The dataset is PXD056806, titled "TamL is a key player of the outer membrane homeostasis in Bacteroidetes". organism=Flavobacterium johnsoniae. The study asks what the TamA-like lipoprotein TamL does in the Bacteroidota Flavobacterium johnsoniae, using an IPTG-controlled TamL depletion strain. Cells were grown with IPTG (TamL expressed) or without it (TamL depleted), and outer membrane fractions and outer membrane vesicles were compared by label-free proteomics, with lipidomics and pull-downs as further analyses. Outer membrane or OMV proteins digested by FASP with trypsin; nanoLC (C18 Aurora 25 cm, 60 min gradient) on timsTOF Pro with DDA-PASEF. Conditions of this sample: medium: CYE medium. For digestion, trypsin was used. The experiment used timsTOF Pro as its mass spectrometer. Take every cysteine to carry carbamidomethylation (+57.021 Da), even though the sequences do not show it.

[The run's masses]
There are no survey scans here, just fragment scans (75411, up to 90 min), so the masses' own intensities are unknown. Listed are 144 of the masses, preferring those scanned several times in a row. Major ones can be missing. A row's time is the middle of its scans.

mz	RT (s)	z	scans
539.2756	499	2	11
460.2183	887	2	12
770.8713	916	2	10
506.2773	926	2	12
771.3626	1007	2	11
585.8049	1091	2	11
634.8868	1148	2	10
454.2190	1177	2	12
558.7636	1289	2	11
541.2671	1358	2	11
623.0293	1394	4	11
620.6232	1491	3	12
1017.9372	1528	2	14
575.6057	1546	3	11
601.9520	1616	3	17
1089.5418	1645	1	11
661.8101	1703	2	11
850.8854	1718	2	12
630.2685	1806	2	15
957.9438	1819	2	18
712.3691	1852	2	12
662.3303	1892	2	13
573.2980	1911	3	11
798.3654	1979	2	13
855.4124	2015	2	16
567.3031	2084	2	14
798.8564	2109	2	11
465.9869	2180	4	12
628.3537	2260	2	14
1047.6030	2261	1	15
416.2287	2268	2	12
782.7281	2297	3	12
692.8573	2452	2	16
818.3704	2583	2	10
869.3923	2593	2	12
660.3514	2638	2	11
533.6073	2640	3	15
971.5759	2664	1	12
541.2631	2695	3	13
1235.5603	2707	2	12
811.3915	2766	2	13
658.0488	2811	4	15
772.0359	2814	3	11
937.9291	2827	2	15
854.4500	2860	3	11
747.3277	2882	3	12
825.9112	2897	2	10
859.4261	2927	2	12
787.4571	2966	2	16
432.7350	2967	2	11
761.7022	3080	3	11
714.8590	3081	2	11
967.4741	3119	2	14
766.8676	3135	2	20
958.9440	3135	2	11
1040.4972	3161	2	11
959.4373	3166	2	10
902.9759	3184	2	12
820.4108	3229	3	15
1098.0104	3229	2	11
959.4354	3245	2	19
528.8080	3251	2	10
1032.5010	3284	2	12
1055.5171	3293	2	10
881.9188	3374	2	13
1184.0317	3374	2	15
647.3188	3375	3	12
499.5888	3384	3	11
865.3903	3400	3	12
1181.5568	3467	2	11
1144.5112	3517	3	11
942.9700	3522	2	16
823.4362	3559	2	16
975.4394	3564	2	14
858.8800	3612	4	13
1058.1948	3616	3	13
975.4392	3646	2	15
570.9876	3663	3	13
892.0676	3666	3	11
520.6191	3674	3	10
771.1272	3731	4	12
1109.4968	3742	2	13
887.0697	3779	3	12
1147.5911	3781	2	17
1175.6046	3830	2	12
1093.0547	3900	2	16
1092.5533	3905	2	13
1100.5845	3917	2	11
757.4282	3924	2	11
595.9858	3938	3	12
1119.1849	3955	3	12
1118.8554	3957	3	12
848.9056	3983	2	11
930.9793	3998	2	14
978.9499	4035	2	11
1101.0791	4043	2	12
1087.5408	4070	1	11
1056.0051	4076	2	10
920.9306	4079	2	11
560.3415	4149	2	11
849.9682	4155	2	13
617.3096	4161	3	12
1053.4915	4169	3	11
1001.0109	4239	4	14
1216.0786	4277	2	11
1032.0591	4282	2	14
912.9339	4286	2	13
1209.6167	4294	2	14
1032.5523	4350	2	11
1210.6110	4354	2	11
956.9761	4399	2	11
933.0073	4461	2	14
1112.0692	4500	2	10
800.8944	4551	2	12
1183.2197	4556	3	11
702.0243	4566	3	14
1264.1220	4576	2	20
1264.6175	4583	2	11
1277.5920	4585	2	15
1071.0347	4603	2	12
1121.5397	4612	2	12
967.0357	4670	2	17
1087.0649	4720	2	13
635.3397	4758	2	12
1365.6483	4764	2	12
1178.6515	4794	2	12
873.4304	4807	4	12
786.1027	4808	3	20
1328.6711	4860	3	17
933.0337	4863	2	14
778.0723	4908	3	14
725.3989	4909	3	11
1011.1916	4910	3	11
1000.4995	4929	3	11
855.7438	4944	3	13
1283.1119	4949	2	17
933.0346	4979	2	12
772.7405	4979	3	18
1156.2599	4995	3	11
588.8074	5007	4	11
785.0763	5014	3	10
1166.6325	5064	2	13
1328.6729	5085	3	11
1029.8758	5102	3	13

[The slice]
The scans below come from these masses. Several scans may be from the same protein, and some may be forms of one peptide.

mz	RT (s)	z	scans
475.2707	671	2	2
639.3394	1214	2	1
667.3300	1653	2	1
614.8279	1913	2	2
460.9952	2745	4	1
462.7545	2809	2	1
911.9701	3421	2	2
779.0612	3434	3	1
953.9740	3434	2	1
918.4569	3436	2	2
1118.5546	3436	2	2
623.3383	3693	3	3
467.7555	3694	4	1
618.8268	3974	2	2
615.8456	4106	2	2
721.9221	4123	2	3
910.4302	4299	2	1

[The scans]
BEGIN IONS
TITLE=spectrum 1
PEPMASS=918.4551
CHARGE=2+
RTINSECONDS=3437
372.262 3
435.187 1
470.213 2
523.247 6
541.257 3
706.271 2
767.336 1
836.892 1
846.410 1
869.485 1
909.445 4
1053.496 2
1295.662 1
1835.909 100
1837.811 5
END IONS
Matched peaks: parent (1835.909); b6-H2O (523.247); parent-H2O++ (909.445); y3 (372.262); b6 (541.257); b17-NH3++ (836.892); y12 (1295.662); y8 (869.485)
Likeliest peptide: PAAAETPEEAPAAEEKPK
Conf.: weak

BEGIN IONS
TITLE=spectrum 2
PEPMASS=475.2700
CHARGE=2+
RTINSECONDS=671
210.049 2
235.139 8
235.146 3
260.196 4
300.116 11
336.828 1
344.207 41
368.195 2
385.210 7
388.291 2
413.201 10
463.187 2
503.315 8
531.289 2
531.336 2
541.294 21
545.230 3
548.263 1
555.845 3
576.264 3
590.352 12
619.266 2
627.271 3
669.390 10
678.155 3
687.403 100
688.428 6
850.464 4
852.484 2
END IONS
Matched peaks: y6 (687.403); y6++ (344.207); internal PSDIK (541.294); y5 (590.352); internal PSD (300.116); y6-H2O (669.390); internal PSDI (413.201); y4 (503.315); y7 (850.464); a2 (235.146); y3 (388.291)
Likeliest peptide: VYPSDIKK
Conf.: very strong

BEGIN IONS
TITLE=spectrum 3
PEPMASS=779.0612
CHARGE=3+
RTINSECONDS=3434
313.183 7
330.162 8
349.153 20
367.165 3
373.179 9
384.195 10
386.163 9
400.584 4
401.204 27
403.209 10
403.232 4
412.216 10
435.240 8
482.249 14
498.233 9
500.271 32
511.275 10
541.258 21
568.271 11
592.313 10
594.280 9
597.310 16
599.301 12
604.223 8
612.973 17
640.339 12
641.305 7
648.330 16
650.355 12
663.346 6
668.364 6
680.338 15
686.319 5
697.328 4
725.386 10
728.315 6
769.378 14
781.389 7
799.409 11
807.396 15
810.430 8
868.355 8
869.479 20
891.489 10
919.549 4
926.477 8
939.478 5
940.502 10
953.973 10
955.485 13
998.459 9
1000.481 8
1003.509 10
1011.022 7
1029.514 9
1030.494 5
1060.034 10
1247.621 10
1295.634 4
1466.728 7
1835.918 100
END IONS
Matched peaks: y18 (1835.918); b5 (500.271); internal TDLA (401.204); internal PAAAET (541.258); y8 (869.479); y12++ (648.330); b7-H2O (650.355); y9 (940.502); y19++ (953.973); b9 (810.430); y8++ (435.240); b15 (1466.728); b7 (668.364); b10 (939.478); y12 (1295.634)
Likeliest peptide: VTDLAPAAAETPEEAPAAEEKPK
Conf.: strong

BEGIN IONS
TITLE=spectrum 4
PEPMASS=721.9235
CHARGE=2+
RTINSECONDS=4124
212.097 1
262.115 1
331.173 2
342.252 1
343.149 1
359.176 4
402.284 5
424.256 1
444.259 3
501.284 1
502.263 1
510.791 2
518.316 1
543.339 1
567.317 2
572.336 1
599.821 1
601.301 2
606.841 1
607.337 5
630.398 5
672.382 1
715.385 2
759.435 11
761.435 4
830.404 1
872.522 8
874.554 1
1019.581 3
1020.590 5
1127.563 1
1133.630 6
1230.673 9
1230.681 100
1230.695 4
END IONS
Matched peaks: y10 (1230.681); y6 (759.435); y7 (872.522); y9 (1133.630); y10-NH3++ (607.337); y5 (630.398); y3 (402.284); y8 (1019.581); internal PNFIE (601.301); y9++ (567.317); b4 (424.256); y11++ (672.382); y10-H2O++ (606.841); y8-H2O++ (501.284)
Likeliest peptide: VIPNFIELDKVR
Conf.: very strong

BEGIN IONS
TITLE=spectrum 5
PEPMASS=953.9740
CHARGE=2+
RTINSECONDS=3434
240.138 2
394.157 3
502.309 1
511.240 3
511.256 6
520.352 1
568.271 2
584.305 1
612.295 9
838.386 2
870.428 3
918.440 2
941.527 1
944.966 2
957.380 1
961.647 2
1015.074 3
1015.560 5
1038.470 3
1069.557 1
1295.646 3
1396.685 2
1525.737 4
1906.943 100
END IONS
Relative to scan 3, the neutral mass is about 428.23 Da lighter. The peaks in common include that scan's y12. Shifted by that mass: scan 3's b7 to 240.138 (b3 here), b10 to 511.256 (b6 here).
Matched peaks: parent (1906.943); b7 (612.295); b6 (511.256); y14 (1525.737); y12 (1295.646); b11 (1038.470); b3 (240.138); y18++ (918.440); parent-H2O++ (944.966); y13 (1396.685); b9 (838.386); a7 (584.305); y10 (1069.557)
Likeliest peptide: APAAAETPEEAPAAEEKPK
Conf.: strong

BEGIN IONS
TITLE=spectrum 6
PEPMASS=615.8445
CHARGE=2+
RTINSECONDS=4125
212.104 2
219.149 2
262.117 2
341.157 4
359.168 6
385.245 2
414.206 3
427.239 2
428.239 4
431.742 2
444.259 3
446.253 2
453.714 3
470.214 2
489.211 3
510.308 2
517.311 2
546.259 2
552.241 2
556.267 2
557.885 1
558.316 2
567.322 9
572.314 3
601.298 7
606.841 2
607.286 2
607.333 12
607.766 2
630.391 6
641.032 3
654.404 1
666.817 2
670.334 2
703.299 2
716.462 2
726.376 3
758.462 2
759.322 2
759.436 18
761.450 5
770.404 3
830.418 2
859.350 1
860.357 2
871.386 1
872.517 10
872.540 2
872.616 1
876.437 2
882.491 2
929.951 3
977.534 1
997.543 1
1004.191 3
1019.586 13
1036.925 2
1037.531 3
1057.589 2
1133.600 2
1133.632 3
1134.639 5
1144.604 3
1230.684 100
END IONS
Compared with scan 4, the neutral mass is about 212.16 Da lighter. The peaks in common include scan 4's y5, y6, y7, y8, y9 and y9++. Moved by the same mass: that scan's b4 to 212.104 (b2 here).
Matched peaks: parent (1230.684); y6 (759.436); y8 (1019.586); parent-NH3++ (607.333); y7 (872.517); y9++ (567.322); b5 (601.298); b3 (359.168); y5 (630.391); b3-H2O (341.157); y9 (1133.632); y4 (517.311); b2 (212.104); parent-H2O++ (606.841); y9-H2O++ (558.316)
Likeliest peptide: PNFIELDKVR
Conf.: very strong

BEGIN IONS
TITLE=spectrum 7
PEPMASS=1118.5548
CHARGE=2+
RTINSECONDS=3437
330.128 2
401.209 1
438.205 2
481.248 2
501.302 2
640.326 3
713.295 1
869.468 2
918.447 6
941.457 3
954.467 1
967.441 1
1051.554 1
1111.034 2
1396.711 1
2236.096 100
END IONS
Relative to scan 5, the neutral mass is about 329.16 Da heavier. The peaks in common include scan 5's y13 and y18++. Moved by the same mass: scan 5's b7 to 941.457 (b10 here).
Matched peaks: parent (2236.096); y18++ (918.447); b7 (640.326); b10 (941.457); y8 (869.468); y4 (501.302); y10-H2O (1051.554); b4 (401.209); y13 (1396.711)
Likeliest peptide: TDLAPAAAETPEEAPAAEEKPK
Conf.: strong

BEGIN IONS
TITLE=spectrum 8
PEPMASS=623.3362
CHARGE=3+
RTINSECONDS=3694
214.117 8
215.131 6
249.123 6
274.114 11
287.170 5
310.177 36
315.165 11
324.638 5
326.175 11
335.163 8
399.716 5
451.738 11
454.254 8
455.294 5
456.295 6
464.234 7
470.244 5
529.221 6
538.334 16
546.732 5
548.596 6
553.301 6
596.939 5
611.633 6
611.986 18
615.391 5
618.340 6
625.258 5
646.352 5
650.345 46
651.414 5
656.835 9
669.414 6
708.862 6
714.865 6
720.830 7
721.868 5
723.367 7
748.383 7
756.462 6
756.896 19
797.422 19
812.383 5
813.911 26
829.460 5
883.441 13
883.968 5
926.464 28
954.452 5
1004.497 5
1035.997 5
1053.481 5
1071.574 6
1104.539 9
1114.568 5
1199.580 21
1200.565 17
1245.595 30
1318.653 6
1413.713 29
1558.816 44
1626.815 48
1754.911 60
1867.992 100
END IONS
Matched peaks: parent (1867.992); y14 (1754.911); y13 (1626.815); y5 (650.345); b13 (1558.816); y2 (310.177); y11 (1413.713); y7 (926.464); y13++ (813.911); y9 (1199.580); y6 (797.422); y12++ (756.896); b5-H2O (538.334); internal NVT (315.165); y10++ (656.835); internal NV (214.117); y12-NH3++ (748.383); y4 (553.301); b9 (1071.574); b7 (756.462); b6-H2O (651.414); b4 (455.294)
Likeliest peptide: LKNVTLSWEFPKDYK
Conf.: very strong

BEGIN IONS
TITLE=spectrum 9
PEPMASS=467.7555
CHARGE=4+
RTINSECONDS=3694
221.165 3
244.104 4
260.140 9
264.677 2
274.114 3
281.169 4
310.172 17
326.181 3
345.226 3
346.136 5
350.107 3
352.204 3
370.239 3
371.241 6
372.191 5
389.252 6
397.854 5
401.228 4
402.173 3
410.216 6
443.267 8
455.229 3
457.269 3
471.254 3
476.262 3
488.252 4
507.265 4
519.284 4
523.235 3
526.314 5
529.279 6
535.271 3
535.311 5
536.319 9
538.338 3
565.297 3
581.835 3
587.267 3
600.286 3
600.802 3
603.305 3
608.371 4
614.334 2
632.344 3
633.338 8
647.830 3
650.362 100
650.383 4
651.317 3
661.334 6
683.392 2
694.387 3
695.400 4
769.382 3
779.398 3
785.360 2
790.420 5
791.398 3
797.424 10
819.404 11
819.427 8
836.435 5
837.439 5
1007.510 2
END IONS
Matched peaks: y5 (650.362); y2 (310.172); y6 (797.424); internal TLSW (488.252); y5-H2O (632.344); y10-H2O++ (647.830); y9++ (600.286); y7-NH3++ (455.229); b5-H2O (538.338); y6-H2O (779.398)
Likeliest peptide: LKNVTLSWEFPKDYK
Conf.: strong

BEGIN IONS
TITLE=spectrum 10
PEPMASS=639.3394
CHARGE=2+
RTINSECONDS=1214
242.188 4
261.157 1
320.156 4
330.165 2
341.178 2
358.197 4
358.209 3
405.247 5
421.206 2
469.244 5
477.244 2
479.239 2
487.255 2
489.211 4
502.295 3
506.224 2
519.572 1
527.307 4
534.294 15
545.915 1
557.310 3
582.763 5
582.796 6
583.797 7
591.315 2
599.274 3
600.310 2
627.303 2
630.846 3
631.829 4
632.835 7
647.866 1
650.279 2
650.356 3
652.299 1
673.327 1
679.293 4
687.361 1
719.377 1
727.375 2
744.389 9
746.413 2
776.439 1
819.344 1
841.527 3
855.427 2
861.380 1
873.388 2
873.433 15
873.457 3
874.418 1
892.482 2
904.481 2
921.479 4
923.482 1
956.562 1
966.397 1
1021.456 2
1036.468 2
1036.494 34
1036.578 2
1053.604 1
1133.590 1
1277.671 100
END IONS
Matched peaks: parent (1277.671); y9 (1036.494); y8 (873.433); b4 (534.294); y7 (744.389); y10++ (582.796); y4-H2O (469.244); b3 (405.247); b2 (242.188); y3 (358.209); y7-NH3 (727.375); internal KYE (421.206); internal SIE (330.165); y3-NH3 (341.178); y8-H2O (855.427); b5 (591.315); y4 (487.255); y6 (687.361); y2 (261.157)
Likeliest peptide: LKYEGSIEPNK
Conf.: very strong

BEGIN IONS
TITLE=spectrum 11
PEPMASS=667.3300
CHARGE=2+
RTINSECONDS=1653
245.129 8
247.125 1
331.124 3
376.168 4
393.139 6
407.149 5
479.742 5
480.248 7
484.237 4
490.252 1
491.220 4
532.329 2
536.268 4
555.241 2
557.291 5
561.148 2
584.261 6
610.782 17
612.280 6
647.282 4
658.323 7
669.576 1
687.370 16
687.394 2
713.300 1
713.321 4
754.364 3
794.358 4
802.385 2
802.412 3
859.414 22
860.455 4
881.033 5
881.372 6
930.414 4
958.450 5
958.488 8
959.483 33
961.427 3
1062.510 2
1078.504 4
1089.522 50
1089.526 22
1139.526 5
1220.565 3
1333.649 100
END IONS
Matched peaks: parent (1333.649); y8 (859.414); y10 (1089.526); y11++ (610.782); y6 (687.370); b2 (245.129); y9 (958.488); parent-H2O++ (658.323); y9++ (479.742); b6 (647.282); y10-H2O++ (536.268); b9 (930.414); b3 (376.168); internal PEKE (484.237); y11 (1220.565); y7 (802.385)
Likeliest peptide: LMMVGDGPEKEK
Conf.: very strong

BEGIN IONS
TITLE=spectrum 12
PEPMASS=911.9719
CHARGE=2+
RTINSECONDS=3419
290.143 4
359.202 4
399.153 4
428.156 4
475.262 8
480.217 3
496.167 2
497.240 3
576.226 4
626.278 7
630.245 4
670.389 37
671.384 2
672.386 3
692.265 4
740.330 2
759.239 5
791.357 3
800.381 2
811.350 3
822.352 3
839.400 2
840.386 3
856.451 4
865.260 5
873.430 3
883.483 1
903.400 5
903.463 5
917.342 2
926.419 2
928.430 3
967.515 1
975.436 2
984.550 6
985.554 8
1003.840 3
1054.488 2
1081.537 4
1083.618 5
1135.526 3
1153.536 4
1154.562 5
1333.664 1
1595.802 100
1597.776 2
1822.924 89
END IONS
Matched peaks: y15 (1595.802); parent (1822.924); y6 (670.389); b6 (626.278); y9 (984.550); y10 (1083.618); parent-NH3++ (903.463); internal PGDE (399.153); y2 (290.143); b11 (1153.536); b5-NH3 (480.217); b5 (497.240); b8-NH3 (822.352); b11-H2O (1135.526); b7 (740.330); b8 (839.400); b10 (1054.488); y8 (883.483); y9-NH3 (967.515)
Likeliest peptide: INPGDENVTNVPVIADR
Conf.: very strong

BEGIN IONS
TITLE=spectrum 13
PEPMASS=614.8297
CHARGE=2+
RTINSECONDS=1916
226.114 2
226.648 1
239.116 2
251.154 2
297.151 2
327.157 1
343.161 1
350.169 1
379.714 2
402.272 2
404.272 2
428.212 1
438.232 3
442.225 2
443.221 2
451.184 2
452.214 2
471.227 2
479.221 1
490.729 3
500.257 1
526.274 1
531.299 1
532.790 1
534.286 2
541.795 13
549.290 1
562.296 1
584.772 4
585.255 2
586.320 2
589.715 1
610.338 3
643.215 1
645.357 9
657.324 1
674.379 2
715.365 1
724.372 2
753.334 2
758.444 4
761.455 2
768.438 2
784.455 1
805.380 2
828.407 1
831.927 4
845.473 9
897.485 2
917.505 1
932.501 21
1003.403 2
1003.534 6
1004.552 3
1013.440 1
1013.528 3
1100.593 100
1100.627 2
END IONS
Matched peaks: y11 (1100.593); y9 (932.501); y11-H2O++ (541.795); y6 (645.357); y8 (845.473); y10 (1003.534); y7 (758.444); b6 (471.227); y12++ (586.320); y4 (402.272); b3 (226.114); a6 (443.221); b4 (297.151); internal PASS (343.161); internal INEA (428.212)
Likeliest peptide: GAPASSINEAIAK
Conf.: very strong

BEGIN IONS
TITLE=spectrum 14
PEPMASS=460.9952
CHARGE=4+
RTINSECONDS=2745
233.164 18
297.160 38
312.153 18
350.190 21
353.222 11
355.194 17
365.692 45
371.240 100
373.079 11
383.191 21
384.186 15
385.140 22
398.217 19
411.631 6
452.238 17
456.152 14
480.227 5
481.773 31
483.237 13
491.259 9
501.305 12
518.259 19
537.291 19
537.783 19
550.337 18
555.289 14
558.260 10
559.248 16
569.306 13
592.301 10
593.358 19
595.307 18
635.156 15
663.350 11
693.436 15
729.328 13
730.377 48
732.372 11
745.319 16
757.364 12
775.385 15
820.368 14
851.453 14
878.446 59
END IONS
Matched peaks: y3 (371.240); b6 (730.377); b6++ (365.692); b5++ (297.160); internal IHF (398.217); b9-H2O++ (537.291); b9-NH3++ (537.783); a4 (452.238); b13-NH3++ (775.385); y5-NH3 (569.306); y6-NH3 (732.372); b4 (480.227)
Likeliest peptide: RGHEIHFITYSQPVR via the M+1 peak
Conf.: weak

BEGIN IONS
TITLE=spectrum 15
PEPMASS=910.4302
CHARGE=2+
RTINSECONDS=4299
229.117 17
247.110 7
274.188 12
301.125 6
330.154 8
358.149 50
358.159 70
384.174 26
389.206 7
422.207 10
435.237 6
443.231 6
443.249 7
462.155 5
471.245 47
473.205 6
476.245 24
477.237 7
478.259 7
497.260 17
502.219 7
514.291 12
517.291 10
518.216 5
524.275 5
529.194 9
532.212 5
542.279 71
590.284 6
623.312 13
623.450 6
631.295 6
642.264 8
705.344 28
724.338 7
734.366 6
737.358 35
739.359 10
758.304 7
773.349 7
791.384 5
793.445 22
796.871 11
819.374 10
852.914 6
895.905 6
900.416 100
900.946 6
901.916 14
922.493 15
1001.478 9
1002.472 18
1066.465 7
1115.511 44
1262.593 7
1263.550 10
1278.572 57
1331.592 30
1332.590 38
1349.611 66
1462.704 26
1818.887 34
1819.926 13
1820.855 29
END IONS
Matched peaks: y7 (900.416); b5 (542.279); b3 (358.159); y11 (1349.611); y10 (1278.572); b4 (471.245); y9 (1115.511); y11-NH3 (1332.590); y6 (737.358); y11-H2O (1331.592); b6 (705.344); y12 (1462.704); y4 (476.245); b2 (229.117); parent-NH3++ (901.916); y5 (623.312); y2 (274.188); y8 (1001.478); a4 (443.249); b9-NH3 (1066.465); internal EIAY (477.237); y14++ (852.914); b5-H2O (524.275)
Likeliest peptide: DLEIAYNTYNFSDVR
Conf.: very strong

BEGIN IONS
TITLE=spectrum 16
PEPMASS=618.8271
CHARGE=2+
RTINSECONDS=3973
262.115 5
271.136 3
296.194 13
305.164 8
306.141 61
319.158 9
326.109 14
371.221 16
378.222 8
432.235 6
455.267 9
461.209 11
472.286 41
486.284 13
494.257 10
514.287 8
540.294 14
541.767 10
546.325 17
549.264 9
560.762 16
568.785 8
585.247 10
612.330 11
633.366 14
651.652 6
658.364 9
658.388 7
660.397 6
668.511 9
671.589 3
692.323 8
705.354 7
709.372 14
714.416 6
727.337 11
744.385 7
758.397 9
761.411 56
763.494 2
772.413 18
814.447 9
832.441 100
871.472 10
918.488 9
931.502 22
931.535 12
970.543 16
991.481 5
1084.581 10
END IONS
Matched peaks: y8 (832.441); b3 (306.141); y7 (761.411); y9 (931.502); y3 (319.158); y8-H2O (814.447); b9 (918.488); b7 (692.323); y7-NH3 (744.385); y4 (432.235)
Likeliest peptide: TGFVAESLLDGK
Conf.: strong

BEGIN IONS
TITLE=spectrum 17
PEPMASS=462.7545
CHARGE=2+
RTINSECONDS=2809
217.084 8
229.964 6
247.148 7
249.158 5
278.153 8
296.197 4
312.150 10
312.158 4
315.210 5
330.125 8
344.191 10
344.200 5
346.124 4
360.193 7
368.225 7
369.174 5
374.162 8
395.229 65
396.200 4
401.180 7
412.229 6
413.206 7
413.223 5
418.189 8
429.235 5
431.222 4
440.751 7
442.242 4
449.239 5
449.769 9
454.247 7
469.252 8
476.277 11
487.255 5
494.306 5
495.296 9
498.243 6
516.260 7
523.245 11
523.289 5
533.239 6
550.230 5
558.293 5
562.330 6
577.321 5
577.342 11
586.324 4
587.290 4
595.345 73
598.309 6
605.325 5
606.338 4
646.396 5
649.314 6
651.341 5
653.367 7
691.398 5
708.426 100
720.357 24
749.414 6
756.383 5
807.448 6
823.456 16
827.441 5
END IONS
Matched peaks: y6 (708.426); y5 (595.345); y3 (395.229); y7 (823.456); y5-H2O (577.342); b2 (217.084); parent-NH3++ (454.247); b4-H2O (413.206); y7++ (412.229); y4 (494.306); internal DLTV (429.235); internal TVFT (449.239); y6-NH3 (691.398); b4 (431.222); b3-H2O (312.158)
Likeliest peptide: TDLTVFTK
Conf.: very strong

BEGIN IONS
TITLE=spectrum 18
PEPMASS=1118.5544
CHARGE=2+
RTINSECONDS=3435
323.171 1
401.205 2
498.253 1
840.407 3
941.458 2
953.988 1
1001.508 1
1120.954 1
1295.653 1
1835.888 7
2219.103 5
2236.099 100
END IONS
Relative to scan 3, this peptide measures about 99.07 Da lighter. Recurring here: scan 3's y12, y18 and y19++. Shifted by that mass: that scan's b5 to 401.205 (b4 here), b10 to 840.407 (b9 here).
Matched peaks: parent (2236.099); y18 (1835.888); b9 (840.407); b10 (941.458); b4 (401.205); b5 (498.253); y20-H2O++ (1001.508); y19++ (953.988); y12 (1295.653)
Likeliest peptide: TDLAPAAAETPEEAPAAEEKPK
Conf.: weak

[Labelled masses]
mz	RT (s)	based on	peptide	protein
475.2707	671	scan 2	VYPSDIKK	Uncharacterized protein (A5FGV6)
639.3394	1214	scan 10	LKYEGSIEPNK	SusC-like TonB-dependent receptor (A5FFV0)
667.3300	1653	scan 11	LMMVGDGPEKEK	N-acetyl-alpha-D-glucosaminyl L-malate synthase BshA (A0A1M5IEC5)
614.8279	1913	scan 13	GAPASSINEAIAK	DUF4199 domain-containing protein (A0A1M5KIG0)
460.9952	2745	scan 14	RGHEIHFITYSQPVR via the M+1 peak (only a guess)	N-acetyl-alpha-D-glucosaminyl L-malate synthase BshA (A0A1M5IEC5), if the peptide is right
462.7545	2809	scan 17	TDLTVFTK	SusC-like TonB-dependent receptor (A5FFV0)
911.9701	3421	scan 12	INPGDENVTNVPVIADR	SusC-like TonB-dependent receptor (A5FFV0)
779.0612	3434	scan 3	VTDLAPAAAETPEEAPAAEEKPK	Uncharacterized protein (A5FGV6)
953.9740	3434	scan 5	APAAAETPEEAPAAEEKPK	Uncharacterized protein (A5FGV6)
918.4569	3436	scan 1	PAAAETPEEAPAAEEKPK (uncertain)	Uncharacterized protein (A5FGV6), if the peptide is right
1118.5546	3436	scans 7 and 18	TDLAPAAAETPEEAPAAEEKPK	Uncharacterized protein (A5FGV6)
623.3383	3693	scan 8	LKNVTLSWEFPKDYK	SusC-like TonB-dependent receptor (A5FFV0)
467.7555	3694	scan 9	LKNVTLSWEFPKDYK	SusC-like TonB-dependent receptor (A5FFV0)
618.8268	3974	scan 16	TGFVAESLLDGK	Uncharacterized protein (A5FGV6)
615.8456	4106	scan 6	PNFIELDKVR	N-acetyl-alpha-D-glucosaminyl L-malate synthase BshA (A0A1M5IEC5)
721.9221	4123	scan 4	VIPNFIELDKVR	N-acetyl-alpha-D-glucosaminyl L-malate synthase BshA (A0A1M5IEC5)
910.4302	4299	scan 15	DLEIAYNTYNFSDVR	SusC-like TonB-dependent receptor (A5FFV0)

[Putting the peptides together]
- Scans 2, 3, 5, 7 and 16: 5 peptides of Uncharacterized protein (Fjoh_2533, A5FGV6). These scans cover residues 24-35, 104-111 and 125-147 of its 161 residues. Scans 1 and 18 may belong here too.
- Scans 4, 6 and 11: 3 peptides of N-acetyl-alpha-D-glucosaminyl L-malate synthase BshA (SAMN05444388_10250, A0A1M5IEC5). These scans cover residues 171-182 and 232-243 of its 378 residues. Scan 14 may belong here too.
- Scans 8, 9, 10, 12, 15 and 17: 5 peptides of SusC-like TonB-dependent receptor (Fjoh_2894, A5FFV0). These scans cover residues 1057-1067, 1105-1112, 1119-1135, 1145-1159 and 1168-1182 of its 1237 residues.